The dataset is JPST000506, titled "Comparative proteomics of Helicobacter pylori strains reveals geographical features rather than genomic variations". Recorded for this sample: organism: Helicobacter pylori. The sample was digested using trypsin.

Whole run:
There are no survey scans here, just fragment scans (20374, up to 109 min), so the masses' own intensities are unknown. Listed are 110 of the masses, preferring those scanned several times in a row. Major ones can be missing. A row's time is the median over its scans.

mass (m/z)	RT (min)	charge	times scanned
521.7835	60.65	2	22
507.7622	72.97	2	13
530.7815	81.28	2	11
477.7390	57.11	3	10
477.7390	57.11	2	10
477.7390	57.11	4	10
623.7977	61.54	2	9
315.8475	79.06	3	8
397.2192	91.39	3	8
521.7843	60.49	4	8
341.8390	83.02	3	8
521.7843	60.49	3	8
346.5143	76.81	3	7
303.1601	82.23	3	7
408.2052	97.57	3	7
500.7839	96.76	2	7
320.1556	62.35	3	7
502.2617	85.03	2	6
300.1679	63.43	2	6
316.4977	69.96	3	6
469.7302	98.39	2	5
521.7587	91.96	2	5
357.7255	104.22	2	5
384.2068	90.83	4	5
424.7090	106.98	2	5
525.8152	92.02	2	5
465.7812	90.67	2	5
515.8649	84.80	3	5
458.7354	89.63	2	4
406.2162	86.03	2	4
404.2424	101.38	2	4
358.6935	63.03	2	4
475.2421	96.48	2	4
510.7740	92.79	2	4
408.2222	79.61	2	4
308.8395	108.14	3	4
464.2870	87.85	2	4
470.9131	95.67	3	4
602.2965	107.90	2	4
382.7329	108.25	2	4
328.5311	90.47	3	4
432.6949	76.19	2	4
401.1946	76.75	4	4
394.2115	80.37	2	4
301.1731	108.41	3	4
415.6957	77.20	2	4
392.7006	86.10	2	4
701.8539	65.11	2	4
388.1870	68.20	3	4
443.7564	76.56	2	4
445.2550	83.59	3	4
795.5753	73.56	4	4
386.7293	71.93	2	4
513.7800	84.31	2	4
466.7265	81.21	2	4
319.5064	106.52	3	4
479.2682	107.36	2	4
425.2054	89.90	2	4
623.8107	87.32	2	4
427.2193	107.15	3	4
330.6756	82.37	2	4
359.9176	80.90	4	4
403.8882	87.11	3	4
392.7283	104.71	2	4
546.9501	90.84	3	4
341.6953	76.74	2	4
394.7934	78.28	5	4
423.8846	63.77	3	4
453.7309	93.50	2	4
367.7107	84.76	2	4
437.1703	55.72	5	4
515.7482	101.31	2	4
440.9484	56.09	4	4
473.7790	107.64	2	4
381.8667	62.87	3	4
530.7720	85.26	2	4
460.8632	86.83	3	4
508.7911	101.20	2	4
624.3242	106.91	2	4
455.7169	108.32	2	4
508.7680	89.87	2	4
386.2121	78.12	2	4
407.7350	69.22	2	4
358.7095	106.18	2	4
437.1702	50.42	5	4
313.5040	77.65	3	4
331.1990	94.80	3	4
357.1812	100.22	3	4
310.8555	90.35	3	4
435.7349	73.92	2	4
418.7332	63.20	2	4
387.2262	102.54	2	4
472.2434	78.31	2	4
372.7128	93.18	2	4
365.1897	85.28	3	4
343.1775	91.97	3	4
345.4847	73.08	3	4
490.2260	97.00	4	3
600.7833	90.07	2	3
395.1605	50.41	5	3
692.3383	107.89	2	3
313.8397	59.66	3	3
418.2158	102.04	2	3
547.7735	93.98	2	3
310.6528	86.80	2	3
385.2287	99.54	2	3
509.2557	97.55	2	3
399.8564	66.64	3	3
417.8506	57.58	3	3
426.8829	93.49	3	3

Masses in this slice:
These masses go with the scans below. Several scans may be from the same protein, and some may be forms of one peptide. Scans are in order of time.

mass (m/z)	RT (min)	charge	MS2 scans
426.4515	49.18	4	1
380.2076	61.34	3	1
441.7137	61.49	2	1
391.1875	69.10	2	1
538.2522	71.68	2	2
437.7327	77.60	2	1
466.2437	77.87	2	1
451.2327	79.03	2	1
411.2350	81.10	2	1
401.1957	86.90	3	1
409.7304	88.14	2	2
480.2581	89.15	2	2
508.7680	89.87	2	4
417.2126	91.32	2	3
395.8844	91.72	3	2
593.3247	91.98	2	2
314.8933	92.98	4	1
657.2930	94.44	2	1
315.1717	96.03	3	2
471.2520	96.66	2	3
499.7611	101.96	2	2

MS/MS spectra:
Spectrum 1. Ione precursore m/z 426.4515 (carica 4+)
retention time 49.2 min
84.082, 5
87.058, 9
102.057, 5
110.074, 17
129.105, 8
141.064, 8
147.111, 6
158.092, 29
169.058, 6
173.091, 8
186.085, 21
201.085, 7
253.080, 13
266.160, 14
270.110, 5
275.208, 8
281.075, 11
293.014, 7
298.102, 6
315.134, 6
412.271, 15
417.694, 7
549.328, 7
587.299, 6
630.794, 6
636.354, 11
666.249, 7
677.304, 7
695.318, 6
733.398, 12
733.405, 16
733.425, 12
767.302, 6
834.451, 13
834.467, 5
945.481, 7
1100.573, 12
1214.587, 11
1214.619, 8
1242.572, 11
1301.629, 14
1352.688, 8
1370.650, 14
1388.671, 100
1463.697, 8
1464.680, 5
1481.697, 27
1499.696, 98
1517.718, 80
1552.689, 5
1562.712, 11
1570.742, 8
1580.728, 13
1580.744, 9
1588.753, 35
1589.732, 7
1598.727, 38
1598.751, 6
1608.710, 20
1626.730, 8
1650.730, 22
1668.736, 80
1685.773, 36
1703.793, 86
Plausible peptides:
#1 NAESSNHETPSHHKK, 99%
Source protein: a variant or close relative of Ribonuclease J (rnj, Q9ZJI6)
Labelled peaks: {"Imm-K-NH3": 84.082, "Imm-H": 110.074, "y1": 147.111, "a2": 158.092, "b2-NH3": 169.058, "int. AE-CO": 173.091, "b2": 186.085, "int. AE": 201.085, "int. HK": 266.160, "y2": 275.208, "b3-NH3": 298.102, "b3": 315.134, "y3": 412.271, "y4": 549.328, "y5": 636.354, "y6": 733.405, "y7": 834.451, "y8-H2O": 945.481, "y9": 1100.573, "y10": 1214.587, "y11": 1301.629, "y12-H2O": 1370.650, "y12": 1388.671, "y13-H2O": 1499.696, "y13": 1517.718, "y14-H2O": 1570.742, "y14": 1588.753}

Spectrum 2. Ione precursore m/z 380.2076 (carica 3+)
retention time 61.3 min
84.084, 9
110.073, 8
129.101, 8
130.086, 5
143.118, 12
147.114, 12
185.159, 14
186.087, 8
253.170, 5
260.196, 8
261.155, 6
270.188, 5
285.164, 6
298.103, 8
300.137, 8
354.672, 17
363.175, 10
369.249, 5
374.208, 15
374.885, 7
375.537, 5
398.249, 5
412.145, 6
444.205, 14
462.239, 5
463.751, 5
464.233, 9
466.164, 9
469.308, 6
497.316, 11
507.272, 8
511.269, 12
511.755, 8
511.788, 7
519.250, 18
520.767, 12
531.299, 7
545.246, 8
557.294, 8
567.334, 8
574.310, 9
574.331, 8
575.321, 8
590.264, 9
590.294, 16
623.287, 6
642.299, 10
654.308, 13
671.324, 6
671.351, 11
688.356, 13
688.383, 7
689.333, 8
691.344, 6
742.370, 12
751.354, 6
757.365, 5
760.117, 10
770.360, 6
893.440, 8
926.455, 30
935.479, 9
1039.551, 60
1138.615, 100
Plausible peptides:
#1 VLRQPTC(cam)HK, 99%
Source protein: L-glutamate gamma-semialdehyde dehydrogenase (F7218_02085, A0A7K1NZN3)
Labelled peaks: {"Imm-H": 110.073, "y1-H2O": 129.101, "y1-NH3": 130.086, "y1": 147.114, "precursor-H2O 3+": 374.208, "int. LRQ": 398.249, "y3": 444.205, "b4": 497.316, "y8-H2O 2+": 511.269, "y8-NH3 2+": 511.755, "y4": 545.246, "y5": 642.299, "y6": 770.360, "y7": 926.455, "y8": 1039.551, "precursor": 1138.615}

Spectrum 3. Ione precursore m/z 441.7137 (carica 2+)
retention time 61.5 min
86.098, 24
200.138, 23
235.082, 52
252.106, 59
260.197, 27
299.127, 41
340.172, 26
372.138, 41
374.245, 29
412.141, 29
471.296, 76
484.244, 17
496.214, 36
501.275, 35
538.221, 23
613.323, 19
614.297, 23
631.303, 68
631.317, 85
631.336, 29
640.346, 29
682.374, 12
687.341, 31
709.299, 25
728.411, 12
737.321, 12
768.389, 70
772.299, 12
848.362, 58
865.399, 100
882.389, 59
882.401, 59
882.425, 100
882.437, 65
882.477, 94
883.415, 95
Plausible peptides:
#1 NHC(cam)PNIK, 98%
Source protein: Glutamyl-tRNA reductase (hemA, P56125)
Labelled peaks: {"Imm-L/I": 86.098, "b2-NH3": 235.082, "b2": 252.106, "y2": 260.197, "int. C(cam)PN": 372.138, "y3": 374.245, "b3": 412.141, "y4": 471.296, "y5-NH3": 614.297, "y5": 631.317, "y6": 768.389, "precursor": 882.425}

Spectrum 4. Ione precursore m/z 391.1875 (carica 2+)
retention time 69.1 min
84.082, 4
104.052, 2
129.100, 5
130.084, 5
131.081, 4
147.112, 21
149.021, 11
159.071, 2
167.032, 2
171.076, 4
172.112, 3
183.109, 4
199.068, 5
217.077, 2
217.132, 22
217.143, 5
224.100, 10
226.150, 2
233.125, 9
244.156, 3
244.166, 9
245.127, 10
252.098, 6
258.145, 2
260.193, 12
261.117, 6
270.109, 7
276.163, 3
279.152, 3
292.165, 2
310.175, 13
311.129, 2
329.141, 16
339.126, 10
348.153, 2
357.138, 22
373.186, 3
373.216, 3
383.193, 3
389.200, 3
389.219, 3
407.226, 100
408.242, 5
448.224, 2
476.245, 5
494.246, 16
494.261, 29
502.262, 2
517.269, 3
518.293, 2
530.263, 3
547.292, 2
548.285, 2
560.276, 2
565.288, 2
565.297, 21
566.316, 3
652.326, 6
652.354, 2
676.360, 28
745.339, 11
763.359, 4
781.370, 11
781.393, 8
Plausible peptides:
#1 ESASPYK, 99%
Source protein: D-3-phosphoglycerate dehydrogenase (B0X64_05685, A0A2A6UXH4)
Labelled peaks: {"y1-NH3": 130.084, "y1": 147.112, "b2-H2O": 199.068, "b3-H2O": 270.109, "y2-H2O": 292.165, "y2": 310.175, "int. SPY": 348.153, "b4-H2O": 357.138, "y3-H2O": 389.219, "y3": 407.226, "y4-H2O": 476.245, "y4": 494.261, "y5-H2O": 547.292, "y5": 565.297, "y6": 652.326, "precursor": 781.370}

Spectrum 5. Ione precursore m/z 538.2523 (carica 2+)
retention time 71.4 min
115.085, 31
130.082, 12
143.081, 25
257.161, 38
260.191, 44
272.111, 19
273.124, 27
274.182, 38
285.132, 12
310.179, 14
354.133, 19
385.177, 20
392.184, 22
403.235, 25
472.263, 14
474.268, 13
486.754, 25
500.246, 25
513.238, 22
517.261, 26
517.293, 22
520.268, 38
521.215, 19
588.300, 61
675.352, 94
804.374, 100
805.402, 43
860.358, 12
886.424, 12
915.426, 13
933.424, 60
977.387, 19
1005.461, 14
Plausible peptides:
#1 AAEESANEVR, 99%
Source protein: Cell division protein FtsZ (ftsZ, A0A1Q2RL55)
Labelled peaks: {"a2": 115.085, "b2": 143.081, "y2-NH3": 257.161, "y2": 274.182, "y3": 403.235, "y4-NH3": 500.246, "y5": 588.300, "y6": 675.352, "y7": 804.374, "y8-H2O": 915.426, "y8": 933.424}

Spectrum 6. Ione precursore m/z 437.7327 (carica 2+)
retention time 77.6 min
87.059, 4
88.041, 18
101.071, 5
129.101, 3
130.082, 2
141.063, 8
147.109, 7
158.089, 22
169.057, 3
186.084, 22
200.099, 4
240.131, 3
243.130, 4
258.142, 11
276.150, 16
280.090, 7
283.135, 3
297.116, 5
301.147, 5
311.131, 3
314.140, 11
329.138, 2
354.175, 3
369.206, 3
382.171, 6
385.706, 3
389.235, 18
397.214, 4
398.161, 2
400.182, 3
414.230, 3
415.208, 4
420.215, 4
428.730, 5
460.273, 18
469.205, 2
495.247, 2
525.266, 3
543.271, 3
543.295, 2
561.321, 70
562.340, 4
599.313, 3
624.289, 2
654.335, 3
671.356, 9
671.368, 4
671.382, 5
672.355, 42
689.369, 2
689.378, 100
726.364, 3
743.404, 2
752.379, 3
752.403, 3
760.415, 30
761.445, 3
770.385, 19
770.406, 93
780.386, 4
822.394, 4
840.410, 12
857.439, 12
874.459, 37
Plausible peptides:
#1 NAQTALEK, 99%
Source protein: a variant or close relative of SabA N-terminal extracellular adhesion domain-containing protein (BB432_01705, A0AAX0RKH3)
Labelled peaks: {"Imm-Q": 101.071, "y1-H2O": 129.101, "a2": 158.089, "b2-NH3": 169.057, "b2": 186.084, "int. LE": 243.130, "y2-H2O": 258.142, "y2": 276.150, "b3-NH3": 297.116, "int. AQT": 301.147, "b3": 314.140, "y3": 389.235, "b4-NH3": 398.161, "int. QTAL": 414.230, "precursor-H2O 2+": 428.730, "y4": 460.273, "b5-NH3": 469.205, "y5": 561.321, "b6": 599.313, "y6-H2O": 671.368, "y6-NH3": 672.355, "y6": 689.378, "y7-NH3": 743.404, "y7": 760.415, "precursor": 874.459}

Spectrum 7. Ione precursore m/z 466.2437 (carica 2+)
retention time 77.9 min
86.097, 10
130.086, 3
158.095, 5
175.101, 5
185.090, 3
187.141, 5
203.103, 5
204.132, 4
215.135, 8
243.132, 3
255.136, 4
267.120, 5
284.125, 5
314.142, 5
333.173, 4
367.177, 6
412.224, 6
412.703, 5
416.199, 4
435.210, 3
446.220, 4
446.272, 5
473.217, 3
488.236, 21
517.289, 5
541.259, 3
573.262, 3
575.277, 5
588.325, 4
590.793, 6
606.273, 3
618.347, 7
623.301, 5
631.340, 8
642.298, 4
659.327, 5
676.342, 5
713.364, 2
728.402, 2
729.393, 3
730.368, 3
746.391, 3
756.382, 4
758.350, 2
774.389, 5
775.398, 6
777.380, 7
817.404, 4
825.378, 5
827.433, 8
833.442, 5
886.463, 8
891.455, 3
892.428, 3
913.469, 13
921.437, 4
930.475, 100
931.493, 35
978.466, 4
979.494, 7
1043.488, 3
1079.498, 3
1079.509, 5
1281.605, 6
Plausible peptides:
#1 NAQTALE(cam)K, 35%
Source protein: a variant or close relative of SabA N-terminal extracellular adhesion domain-containing protein (BB432_01705, A0AAX0RKH3), if the peptide is right
Labelled peaks: {"Imm-L/I": 86.097, "y1-NH3": 130.086, "a2": 158.095, "b3": 314.142, "y2": 333.173, "y4": 517.289, "y5": 618.347, "y6-H2O": 728.402, "y6": 746.391}

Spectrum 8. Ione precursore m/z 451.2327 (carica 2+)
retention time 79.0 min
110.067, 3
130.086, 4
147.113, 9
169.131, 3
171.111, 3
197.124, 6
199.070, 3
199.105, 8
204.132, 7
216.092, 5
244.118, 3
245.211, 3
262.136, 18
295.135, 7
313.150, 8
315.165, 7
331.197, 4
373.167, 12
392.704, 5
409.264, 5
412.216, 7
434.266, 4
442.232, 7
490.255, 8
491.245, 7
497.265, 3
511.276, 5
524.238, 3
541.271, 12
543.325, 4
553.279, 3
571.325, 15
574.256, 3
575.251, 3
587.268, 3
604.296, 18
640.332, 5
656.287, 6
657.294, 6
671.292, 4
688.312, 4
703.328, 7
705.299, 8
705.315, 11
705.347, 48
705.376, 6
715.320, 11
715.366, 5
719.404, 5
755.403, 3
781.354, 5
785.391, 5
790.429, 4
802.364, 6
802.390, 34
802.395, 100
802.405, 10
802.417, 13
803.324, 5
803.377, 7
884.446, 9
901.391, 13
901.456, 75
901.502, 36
Plausible peptides:
#1 VPTNVEDK, 99%
Source protein: Purine-nucleoside phosphorylase (HGK51_01895, A0ABD7CBY2)
Labelled peaks: {"y1-NH3": 130.086, "y1": 147.113, "a2": 169.131, "y2": 262.136, "int. PTN": 313.150, "int. TNV": 315.165, "y3-H2O": 373.167, "b4": 412.216, "precursor-H2O 2+": 442.232, "y4": 490.255, "y5-NH3": 587.268, "y5": 604.296, "b6": 640.332, "int. PTNVED": 656.287, "y6-NH3": 688.312, "y6": 705.347, "y7": 802.395}

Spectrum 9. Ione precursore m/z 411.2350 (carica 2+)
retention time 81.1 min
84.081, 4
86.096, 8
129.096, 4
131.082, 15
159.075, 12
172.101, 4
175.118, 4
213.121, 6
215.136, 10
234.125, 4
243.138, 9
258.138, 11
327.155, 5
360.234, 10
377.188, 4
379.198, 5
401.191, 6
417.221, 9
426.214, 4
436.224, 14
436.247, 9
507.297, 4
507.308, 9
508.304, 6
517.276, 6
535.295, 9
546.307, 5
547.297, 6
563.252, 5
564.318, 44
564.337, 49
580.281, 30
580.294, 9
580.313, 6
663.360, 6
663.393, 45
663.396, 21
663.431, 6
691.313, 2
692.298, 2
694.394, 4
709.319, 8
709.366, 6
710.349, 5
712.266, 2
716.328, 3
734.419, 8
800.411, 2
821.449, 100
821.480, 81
Plausible peptides:
#1 SAVGFGRK, 98%
Source protein: L-glutamate gamma-semialdehyde dehydrogenase (F7218_02085, A0A7K1NZN3)
Labelled peaks: {"Imm-K-NH3": 84.081, "a2": 131.082, "b2": 159.075, "b3": 258.138, "y3": 360.234, "y4": 507.308, "y5-NH3": 547.297, "y5": 564.318, "y6": 663.393, "y7": 734.419}

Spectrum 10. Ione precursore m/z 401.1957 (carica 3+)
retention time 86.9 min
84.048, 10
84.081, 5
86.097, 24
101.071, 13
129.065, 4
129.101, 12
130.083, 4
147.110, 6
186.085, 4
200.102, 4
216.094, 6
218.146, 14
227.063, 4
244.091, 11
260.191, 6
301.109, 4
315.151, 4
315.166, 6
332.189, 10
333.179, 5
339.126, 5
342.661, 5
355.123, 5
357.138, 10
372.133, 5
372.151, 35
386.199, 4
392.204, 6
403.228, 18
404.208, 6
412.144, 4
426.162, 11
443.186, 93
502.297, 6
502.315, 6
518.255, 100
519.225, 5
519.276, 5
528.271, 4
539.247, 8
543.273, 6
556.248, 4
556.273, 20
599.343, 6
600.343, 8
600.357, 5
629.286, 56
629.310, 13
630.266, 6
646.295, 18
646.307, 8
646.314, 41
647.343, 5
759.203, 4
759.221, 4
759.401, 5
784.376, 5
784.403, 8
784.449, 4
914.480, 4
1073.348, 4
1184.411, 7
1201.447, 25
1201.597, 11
Plausible peptides:
#1 NEQALQDANAK, 99%
Source protein: C4-type zinc ribbon domain-containing protein (HGK51_04675, A0ABD7CCL2)
Labelled peaks: {"Imm-K-NH3": 84.081, "Imm-L/I": 86.097, "Imm-Q": 101.071, "y1-H2O": 129.101, "int. AN": 186.085, "int. QA": 200.102, "a2": 216.094, "y2": 218.146, "b2-NH3": 227.063, "b2": 244.091, "y6-NH3 2+": 315.151, "y3-NH3": 315.166, "y3": 332.189, "b3-NH3": 355.123, "b3": 372.151, "y4-NH3": 386.199, "y4": 403.228, "b4-NH3": 426.162, "b4": 443.186, "y5": 518.255, "b5-NH3": 539.247, "b5": 556.273, "y6-NH3": 629.286, "y6": 646.314, "y7": 759.401}

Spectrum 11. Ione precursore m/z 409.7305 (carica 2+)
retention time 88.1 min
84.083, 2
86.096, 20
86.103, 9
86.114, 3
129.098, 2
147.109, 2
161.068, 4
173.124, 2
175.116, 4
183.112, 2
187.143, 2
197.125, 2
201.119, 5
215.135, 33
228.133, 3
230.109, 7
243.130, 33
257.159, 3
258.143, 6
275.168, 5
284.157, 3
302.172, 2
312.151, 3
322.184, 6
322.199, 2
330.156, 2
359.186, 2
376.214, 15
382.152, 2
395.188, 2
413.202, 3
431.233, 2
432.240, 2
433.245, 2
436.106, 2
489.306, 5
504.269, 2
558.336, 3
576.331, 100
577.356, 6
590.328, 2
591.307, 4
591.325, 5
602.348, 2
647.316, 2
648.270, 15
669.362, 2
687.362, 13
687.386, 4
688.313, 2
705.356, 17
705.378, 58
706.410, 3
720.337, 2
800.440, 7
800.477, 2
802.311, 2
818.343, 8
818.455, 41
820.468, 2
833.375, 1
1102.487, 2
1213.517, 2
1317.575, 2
Plausible peptides:
#1 LESLTQK, 75%
#2 IESITQK, 25%
The I/L forms fit the peaks equally well.
Source protein: a variant or close relative of L-glutamate gamma-semialdehyde dehydrogenase (F7218_02085, A0A7K1NZN3)
Labelled peaks (top candidate): {"Imm-L/I": 86.096, "y1": 147.109, "int. SL-H2O": 183.112, "int. SL": 201.119, "a2": 215.135, "int. TQ": 230.109, "b2": 243.130, "y2-H2O": 257.159, "y2-NH3": 258.143, "y2": 275.168, "a3": 302.172, "b3-H2O": 312.151, "y3-NH3": 359.186, "y3": 376.214, "y4": 489.306, "y5-H2O": 558.336, "y5": 576.331, "y6-H2O": 687.362, "y6": 705.378, "precursor": 818.455}

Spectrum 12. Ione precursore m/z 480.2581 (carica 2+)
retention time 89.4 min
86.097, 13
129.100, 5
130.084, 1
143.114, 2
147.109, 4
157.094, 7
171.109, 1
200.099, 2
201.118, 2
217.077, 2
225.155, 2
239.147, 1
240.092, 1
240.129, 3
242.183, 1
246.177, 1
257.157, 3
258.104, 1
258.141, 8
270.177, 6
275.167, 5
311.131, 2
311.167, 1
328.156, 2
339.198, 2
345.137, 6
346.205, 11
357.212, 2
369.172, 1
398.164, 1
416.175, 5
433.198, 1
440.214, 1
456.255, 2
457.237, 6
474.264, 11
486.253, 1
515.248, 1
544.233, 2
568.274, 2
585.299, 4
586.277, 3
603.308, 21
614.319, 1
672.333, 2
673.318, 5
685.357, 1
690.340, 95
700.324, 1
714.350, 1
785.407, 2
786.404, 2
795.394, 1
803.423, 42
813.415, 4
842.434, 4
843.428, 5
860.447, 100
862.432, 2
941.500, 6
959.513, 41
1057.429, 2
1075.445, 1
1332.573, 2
Plausible peptides:
#1 VGLSEQAQK, 99%
Source protein: Cytochrome C (C2842_07985, A0A1Q2S621)
Labelled peaks: {"Imm-L/I": 86.097, "y1-NH3": 130.084, "a3": 242.183, "y2-NH3": 258.141, "b3": 270.177, "y2": 275.167, "b4-H2O": 339.198, "int. SEQ": 345.137, "y3": 346.205, "b4": 357.212, "int. SEQA": 416.175, "y4-H2O": 456.255, "y4-NH3": 457.237, "y4": 474.264, "b5": 486.253, "y5-H2O": 585.299, "y5-NH3": 586.277, "y5": 603.308, "b6": 614.319, "y6-H2O": 672.333, "y6-NH3": 673.318, "b7": 685.357, "y6": 690.340, "y7-H2O": 785.407, "y7-NH3": 786.404, "b8-H2O": 795.394, "y7": 803.423, "b8": 813.415, "y8-H2O": 842.434, "y8-NH3": 843.428, "y8": 860.447, "precursor": 959.513}

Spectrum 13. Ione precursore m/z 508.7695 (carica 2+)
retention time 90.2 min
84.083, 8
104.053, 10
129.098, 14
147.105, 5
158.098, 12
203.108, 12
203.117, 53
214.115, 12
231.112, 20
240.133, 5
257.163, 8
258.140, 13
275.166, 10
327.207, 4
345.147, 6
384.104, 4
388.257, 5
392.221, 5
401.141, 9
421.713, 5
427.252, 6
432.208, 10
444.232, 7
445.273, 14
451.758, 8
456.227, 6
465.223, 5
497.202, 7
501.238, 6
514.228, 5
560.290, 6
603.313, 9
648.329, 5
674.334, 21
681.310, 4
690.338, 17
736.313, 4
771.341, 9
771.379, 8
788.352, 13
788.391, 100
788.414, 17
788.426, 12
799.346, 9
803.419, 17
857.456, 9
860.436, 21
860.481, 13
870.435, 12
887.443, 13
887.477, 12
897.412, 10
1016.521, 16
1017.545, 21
Compared with scan 12, this peptide measures about 57.02 Da heavier. The peaks in common include scan 12's y2, y5, y6, y7 and y8. Shifted by that mass: that scan's b3 to 327.207, b8 to 870.435.
Plausible peptides:
#1 (cam)-VGLSEQAQK, 85%
Source protein: Cytochrome C (C2842_07985, A0A1Q2S621)
Labelled peaks: {"b2": 214.115, "y2-NH3": 258.140, "y2": 275.166, "b3": 327.207, "y8-H2O 2+": 421.713, "y5": 603.313, "y6": 690.338, "y7": 803.419, "y8": 860.436, "b8": 870.435}

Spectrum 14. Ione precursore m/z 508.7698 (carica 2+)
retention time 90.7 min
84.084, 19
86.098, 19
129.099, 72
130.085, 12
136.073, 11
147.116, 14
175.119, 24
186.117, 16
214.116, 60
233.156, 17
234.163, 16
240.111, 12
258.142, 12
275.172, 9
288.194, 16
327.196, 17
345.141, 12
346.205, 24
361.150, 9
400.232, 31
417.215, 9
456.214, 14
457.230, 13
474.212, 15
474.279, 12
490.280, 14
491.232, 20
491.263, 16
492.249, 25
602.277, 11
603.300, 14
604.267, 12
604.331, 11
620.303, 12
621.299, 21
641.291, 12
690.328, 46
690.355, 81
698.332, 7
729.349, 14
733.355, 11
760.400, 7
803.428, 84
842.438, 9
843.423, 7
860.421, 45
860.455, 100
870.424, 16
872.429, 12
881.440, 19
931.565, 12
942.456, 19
The same precursor as scan 13. Shared peaks include scan 13's b2, b8, y2, y5, y7 and y8.
Plausible peptides:
#1 (cam)-VGLSEQAQK, 85%
Source protein: Cytochrome C (C2842_07985, A0A1Q2S621)
Labelled peaks: {"Imm-L/I": 86.098, "a1": 129.099, "y1-NH3": 130.085, "b2": 214.116, "y2-NH3": 258.142, "y2": 275.172, "b3": 327.196, "y3": 346.205, "y4-NH3": 457.230, "y5": 603.300, "y6": 690.355, "y7": 803.428, "y8-H2O": 842.438, "y8-NH3": 843.423, "y8": 860.455, "b8": 870.424}

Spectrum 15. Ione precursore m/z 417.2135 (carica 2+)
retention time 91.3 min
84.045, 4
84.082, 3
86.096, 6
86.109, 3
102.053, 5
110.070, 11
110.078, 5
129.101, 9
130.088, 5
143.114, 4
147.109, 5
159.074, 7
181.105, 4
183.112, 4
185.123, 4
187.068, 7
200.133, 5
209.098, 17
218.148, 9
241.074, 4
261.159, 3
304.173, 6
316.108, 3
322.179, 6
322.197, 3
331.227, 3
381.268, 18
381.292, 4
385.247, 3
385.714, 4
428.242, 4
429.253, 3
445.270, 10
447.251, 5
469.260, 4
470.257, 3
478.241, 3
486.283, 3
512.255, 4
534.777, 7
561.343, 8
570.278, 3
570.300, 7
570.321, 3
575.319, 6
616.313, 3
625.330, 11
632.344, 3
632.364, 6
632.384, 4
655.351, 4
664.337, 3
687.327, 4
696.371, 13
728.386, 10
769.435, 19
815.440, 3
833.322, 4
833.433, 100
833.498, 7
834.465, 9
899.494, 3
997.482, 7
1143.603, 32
Plausible peptides:
#1 HAIFM(ox)AK, 90%
Source protein: a variant or close relative of L-glutamate gamma-semialdehyde dehydrogenase (F7218_02085, A0A7K1NZN3)
Labelled peaks: {"Imm-K-NH3": 84.082, "Imm-L/I": 86.096, "Imm-H": 110.070, "y1-H2O": 129.101, "y1-NH3": 130.088, "a2": 181.105, "y2": 218.148, "b3-H2O": 304.173, "b4": 469.260, "y4": 512.255, "y5": 625.330, "b6": 687.327, "y6": 696.371, "precursor": 833.433}

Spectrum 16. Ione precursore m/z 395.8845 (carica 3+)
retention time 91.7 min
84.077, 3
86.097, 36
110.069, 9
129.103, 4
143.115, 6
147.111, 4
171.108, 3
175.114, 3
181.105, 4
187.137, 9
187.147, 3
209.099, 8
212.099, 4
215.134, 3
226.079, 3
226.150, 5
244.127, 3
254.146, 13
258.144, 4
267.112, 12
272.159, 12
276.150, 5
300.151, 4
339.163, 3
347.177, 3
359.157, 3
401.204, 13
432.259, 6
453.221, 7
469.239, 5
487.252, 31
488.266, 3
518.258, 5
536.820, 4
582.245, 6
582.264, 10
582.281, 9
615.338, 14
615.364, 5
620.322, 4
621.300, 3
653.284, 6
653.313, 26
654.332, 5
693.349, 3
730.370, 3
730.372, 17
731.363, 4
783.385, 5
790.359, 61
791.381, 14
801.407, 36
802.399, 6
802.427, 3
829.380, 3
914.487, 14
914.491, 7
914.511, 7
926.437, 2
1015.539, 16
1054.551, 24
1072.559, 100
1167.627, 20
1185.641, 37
Plausible peptides:
#1 IGTLADKPNEK, 99%
Source protein: a variant or close relative of L-glutamate gamma-semialdehyde dehydrogenase (F7218_02085, A0A7K1NZN3)
Labelled peaks: {"Imm-L/I": 86.097, "y1-H2O": 129.103, "y1": 147.111, "y4 2+": 244.127, "b3-H2O": 254.146, "y2-H2O": 258.144, "b3": 272.159, "y7 2+": 401.204, "y4-H2O": 469.239, "y4": 487.252, "y5": 615.338, "y6": 730.372, "y7-H2O": 783.385, "y7": 801.407, "y8": 914.491, "y9": 1015.539, "y10-H2O": 1054.551, "y10": 1072.559, "precursor": 1185.641}

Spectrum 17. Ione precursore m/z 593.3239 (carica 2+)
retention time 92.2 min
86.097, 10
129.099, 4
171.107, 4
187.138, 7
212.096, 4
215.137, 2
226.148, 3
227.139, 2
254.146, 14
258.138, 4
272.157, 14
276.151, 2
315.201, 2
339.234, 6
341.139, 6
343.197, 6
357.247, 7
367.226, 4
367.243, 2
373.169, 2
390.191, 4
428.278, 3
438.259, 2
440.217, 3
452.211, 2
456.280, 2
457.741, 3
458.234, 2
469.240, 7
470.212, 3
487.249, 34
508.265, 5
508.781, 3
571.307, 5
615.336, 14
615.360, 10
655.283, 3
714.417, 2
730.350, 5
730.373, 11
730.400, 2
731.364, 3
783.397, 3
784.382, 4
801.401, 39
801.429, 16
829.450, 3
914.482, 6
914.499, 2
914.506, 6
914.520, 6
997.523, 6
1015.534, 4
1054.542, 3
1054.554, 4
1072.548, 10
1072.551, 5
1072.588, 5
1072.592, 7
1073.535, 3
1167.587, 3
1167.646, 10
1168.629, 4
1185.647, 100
Same neutral mass as scan 16, in a different charge state and at about the same time. The peaks in common include scan 16's b3, y4, y5, y6, y7, y8, y9 and y10.
Plausible peptides:
#1 IGTLADKPNEK, 99%
Source protein: a variant or close relative of L-glutamate gamma-semialdehyde dehydrogenase (F7218_02085, A0A7K1NZN3)
Labelled peaks: {"Imm-L/I": 86.097, "y1-H2O": 129.099, "b3-H2O": 254.146, "y2-H2O": 258.138, "b3": 272.157, "y2": 276.151, "int. GTLA": 343.197, "b4-H2O": 367.226, "y3-NH3": 373.169, "y3": 390.191, "b5-H2O": 438.259, "b5": 456.280, "y8 2+": 457.741, "y4-H2O": 469.240, "y4-NH3": 470.212, "y4": 487.249, "y9 2+": 508.265, "b6": 571.307, "y5": 615.336, "y6": 730.373, "y7-H2O": 783.397, "y7-NH3": 784.382, "y7": 801.401, "y8": 914.499, "y9-H2O": 997.523, "y9": 1015.534, "y10-H2O": 1054.554, "y10": 1072.551}

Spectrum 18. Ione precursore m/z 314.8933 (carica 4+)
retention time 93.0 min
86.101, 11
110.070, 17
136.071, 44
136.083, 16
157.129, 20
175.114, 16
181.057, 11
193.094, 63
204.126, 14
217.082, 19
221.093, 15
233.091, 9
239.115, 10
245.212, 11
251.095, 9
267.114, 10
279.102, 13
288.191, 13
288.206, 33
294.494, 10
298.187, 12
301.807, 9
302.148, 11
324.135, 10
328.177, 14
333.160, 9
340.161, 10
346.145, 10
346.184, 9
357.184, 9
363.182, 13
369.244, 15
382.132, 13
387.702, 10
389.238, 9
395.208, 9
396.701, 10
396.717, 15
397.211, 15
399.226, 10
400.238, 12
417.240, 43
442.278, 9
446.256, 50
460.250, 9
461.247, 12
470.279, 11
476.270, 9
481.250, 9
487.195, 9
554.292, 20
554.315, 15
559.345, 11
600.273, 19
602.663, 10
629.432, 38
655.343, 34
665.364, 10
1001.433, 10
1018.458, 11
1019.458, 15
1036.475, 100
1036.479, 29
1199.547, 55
Plausible peptides:
#1 GYDEHTHELR, 99%
Source protein: a variant or close relative of L-glutamate gamma-semialdehyde dehydrogenase (F7218_02085, A0A7K1NZN3)
Labelled peaks: {"Imm-H": 110.070, "a2": 193.094, "b2": 221.093, "y2": 288.206, "y5 2+": 328.177, "y6-H2O 2+": 387.702, "y3": 417.240, "y4": 554.315, "y9 2+": 600.273, "y5": 655.343, "y8-H2O": 1018.458, "y8-NH3": 1019.458, "y8": 1036.479, "y9": 1199.547}

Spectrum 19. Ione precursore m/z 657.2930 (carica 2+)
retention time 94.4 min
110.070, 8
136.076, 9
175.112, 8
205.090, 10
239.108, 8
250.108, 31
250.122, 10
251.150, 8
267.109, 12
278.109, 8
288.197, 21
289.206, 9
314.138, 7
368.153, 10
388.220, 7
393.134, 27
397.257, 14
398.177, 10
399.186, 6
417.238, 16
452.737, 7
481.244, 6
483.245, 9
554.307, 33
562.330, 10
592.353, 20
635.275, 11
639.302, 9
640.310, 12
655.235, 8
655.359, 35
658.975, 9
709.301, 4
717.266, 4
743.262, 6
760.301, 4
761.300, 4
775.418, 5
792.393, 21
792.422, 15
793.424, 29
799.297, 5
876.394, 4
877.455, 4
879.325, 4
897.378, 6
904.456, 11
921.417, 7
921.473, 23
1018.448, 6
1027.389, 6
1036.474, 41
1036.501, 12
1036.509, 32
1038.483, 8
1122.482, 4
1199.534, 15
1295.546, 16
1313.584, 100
Compared with scan 18, the neutral mass is about 57.03 Da heavier. Shared peaks include that scan's y3, y4, y5, y8 and y9.
Plausible peptides:
#1 (cam)-GYDEHTHELR, 85%
Source protein: a variant or close relative of L-glutamate gamma-semialdehyde dehydrogenase (F7218_02085, A0A7K1NZN3)
Labelled peaks: {"Imm-H": 110.070, "Imm-Y": 136.076, "a2": 250.122, "b2": 278.109, "y2": 288.197, "int. EHT": 368.153, "b3": 393.134, "y3": 417.238, "y4": 554.307, "y5": 655.359, "b6": 760.301, "y6": 792.422, "b7-H2O": 879.325, "y8-H2O": 1018.448, "y8": 1036.474, "y9": 1199.534, "precursor": 1313.584}

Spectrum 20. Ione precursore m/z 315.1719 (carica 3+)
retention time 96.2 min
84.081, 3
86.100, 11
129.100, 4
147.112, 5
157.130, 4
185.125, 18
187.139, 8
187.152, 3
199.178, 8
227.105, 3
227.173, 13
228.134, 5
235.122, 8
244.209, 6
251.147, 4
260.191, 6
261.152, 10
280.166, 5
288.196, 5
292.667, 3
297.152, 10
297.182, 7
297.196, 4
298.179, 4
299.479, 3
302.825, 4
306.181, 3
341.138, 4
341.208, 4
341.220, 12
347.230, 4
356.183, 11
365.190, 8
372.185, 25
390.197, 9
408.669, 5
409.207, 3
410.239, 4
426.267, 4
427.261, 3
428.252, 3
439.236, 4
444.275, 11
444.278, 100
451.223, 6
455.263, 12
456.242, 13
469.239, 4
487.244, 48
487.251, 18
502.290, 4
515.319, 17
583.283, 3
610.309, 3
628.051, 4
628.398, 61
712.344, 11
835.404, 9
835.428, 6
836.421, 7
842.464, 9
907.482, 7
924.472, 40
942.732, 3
Plausible peptides:
#1 LLNNPENK via the M+2 peak, 98%
Source protein: L-glutamate gamma-semialdehyde dehydrogenase (F7218_02085, A0A7K1NZN3)
Labelled peaks: {"Imm-K-NH3": 84.081, "y1": 147.112, "a2": 199.178, "b2": 227.173, "y4-H2O 2+": 235.122, "y2": 261.152, "b3": 341.220, "y3-H2O": 372.185, "y3": 390.197, "b4": 455.263, "y4-H2O": 469.239, "y4": 487.251, "y5-H2O": 583.283}

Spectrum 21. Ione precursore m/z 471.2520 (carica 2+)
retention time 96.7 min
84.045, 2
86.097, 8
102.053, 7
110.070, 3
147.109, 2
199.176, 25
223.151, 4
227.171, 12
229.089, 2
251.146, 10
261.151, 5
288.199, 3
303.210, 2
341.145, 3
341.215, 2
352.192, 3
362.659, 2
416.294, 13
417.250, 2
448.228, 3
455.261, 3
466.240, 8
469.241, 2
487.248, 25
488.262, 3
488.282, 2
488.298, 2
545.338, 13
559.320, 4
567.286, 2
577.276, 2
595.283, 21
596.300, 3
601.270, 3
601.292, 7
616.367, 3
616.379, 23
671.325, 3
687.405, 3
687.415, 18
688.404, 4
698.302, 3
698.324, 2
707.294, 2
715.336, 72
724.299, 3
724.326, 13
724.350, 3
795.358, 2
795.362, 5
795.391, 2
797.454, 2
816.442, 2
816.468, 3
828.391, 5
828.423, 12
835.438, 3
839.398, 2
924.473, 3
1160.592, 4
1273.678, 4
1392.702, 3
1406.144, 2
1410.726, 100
Plausible peptides:
#1 LLNNPENK, 99%
Source protein: L-glutamate gamma-semialdehyde dehydrogenase (F7218_02085, A0A7K1NZN3)
Labelled peaks: {"Imm-E-H2O": 84.045, "Imm-L/I": 86.097, "Imm-E": 102.053, "y1": 147.109, "a2": 199.176, "b2": 227.171, "y2": 261.151, "int. NPE": 341.145, "b3": 341.215, "b4": 455.261, "y4-H2O": 469.241, "y4": 487.248, "y5": 601.292, "y6-NH3": 698.302, "y6": 715.336, "b7": 795.391, "y7": 828.423}
Probable co-eluting peptide: HLTNEEAAEIRK, 3+, precursor 470.91. Ions: b2 251.146, y2 303.210, y3 416.294, b4 466.240, y4 545.338, b5 595.283, y6 687.415, b6 724.326, b7 795.358

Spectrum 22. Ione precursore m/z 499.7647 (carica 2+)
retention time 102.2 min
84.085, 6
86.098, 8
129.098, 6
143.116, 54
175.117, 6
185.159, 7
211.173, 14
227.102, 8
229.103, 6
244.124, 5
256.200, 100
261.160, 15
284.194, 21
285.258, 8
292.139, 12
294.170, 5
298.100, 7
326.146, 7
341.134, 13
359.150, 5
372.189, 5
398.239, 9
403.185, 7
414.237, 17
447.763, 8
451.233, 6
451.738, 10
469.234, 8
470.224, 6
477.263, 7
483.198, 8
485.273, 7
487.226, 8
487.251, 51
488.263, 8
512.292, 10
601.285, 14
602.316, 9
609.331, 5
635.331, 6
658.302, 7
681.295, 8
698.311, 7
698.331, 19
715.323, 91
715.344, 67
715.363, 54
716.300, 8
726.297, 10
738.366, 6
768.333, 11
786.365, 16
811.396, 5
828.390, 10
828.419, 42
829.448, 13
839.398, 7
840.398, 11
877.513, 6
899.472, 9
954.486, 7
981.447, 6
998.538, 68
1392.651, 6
Against scan 21, this peptide measures about 57.03 Da heavier. The peaks in common include that scan's y4, y5, y6 and y7. Moved by the same mass: that scan's b2 to 284.194, b3 to 398.239, b4 to 512.292.
Plausible peptides:
#1 (cam)-LLNNPENK, 85%
Source protein: L-glutamate gamma-semialdehyde dehydrogenase (F7218_02085, A0A7K1NZN3)
Labelled peaks: {"Imm-L/I": 86.098, "a1": 143.116, "int. PE": 227.102, "y4 2+": 244.124, "a2": 256.200, "y2": 261.160, "b2": 284.194, "int. NNP": 326.146, "y3-H2O": 372.189, "b3": 398.239, "y4-H2O": 469.234, "y4-NH3": 470.224, "y4": 487.251, "b4": 512.292, "y5": 601.285, "b5": 609.331, "y6-NH3": 698.311, "y6": 715.344, "b6": 738.366, "y7-NH3": 811.396, "y7": 828.419}

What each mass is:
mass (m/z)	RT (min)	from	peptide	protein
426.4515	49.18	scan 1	NAESSNHETPSHHKK	a variant or close relative of rnj
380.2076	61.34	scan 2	VLRQPTC(cam)HK	L-glutamate gamma-semialdehyde dehydrogenase (A0A7K1NZN3)
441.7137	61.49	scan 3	NHC(cam)PNIK	hemA
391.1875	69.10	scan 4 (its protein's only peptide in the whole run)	ESASPYK	D-3-phosphoglycerate dehydrogenase (A0A2A6UXH4) (rests on one peptide)
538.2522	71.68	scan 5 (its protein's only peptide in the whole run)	AAEESANEVR	ftsZ (rests on one peptide)
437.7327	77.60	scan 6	NAQTALEK	a variant or close relative of SabA N-terminal extracellular adhesion domain-containing protein (A0AAX0RKH3)
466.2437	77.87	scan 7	NAQTALE(cam)K (only a guess)	a variant or close relative of SabA N-terminal extracellular adhesion domain-containing protein (A0AAX0RKH3), if the peptide is right
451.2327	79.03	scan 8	VPTNVEDK	Purine-nucleoside phosphorylase (A0ABD7CBY2)
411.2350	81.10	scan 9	SAVGFGRK	L-glutamate gamma-semialdehyde dehydrogenase (A0A7K1NZN3)
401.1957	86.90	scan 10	NEQALQDANAK	C4-type zinc ribbon domain-containing protein (A0ABD7CCL2)
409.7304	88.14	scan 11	LESLTQK (I or L uncertain)	a variant or close relative of L-glutamate gamma-semialdehyde dehydrogenase (A0A7K1NZN3)
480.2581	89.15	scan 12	VGLSEQAQK	Cytochrome C (A0A1Q2S621)
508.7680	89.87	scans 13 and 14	(cam)-VGLSEQAQK	Cytochrome C (A0A1Q2S621)
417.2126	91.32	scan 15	HAIFM(ox)AK	a variant or close relative of L-glutamate gamma-semialdehyde dehydrogenase (A0A7K1NZN3)
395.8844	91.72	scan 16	IGTLADKPNEK	a variant or close relative of L-glutamate gamma-semialdehyde dehydrogenase (A0A7K1NZN3)
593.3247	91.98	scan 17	IGTLADKPNEK	a variant or close relative of L-glutamate gamma-semialdehyde dehydrogenase (A0A7K1NZN3)
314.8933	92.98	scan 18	GYDEHTHELR	a variant or close relative of L-glutamate gamma-semialdehyde dehydrogenase (A0A7K1NZN3)
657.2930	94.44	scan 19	(cam)-GYDEHTHELR	a variant or close relative of L-glutamate gamma-semialdehyde dehydrogenase (A0A7K1NZN3)
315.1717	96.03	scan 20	LLNNPENK via the M+2 peak	L-glutamate gamma-semialdehyde dehydrogenase (A0A7K1NZN3)
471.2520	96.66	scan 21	LLNNPENK	L-glutamate gamma-semialdehyde dehydrogenase (A0A7K1NZN3)
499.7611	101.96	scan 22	(cam)-LLNNPENK	L-glutamate gamma-semialdehyde dehydrogenase (A0A7K1NZN3)

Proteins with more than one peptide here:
- Scans 2, 9, 11, 15, 16, 17, 18, 19, 20, 21 and 22: 7 peptides of L-glutamate gamma-semialdehyde dehydrogenase (F7218_02085, A0A7K1NZN3) or of its close relatives.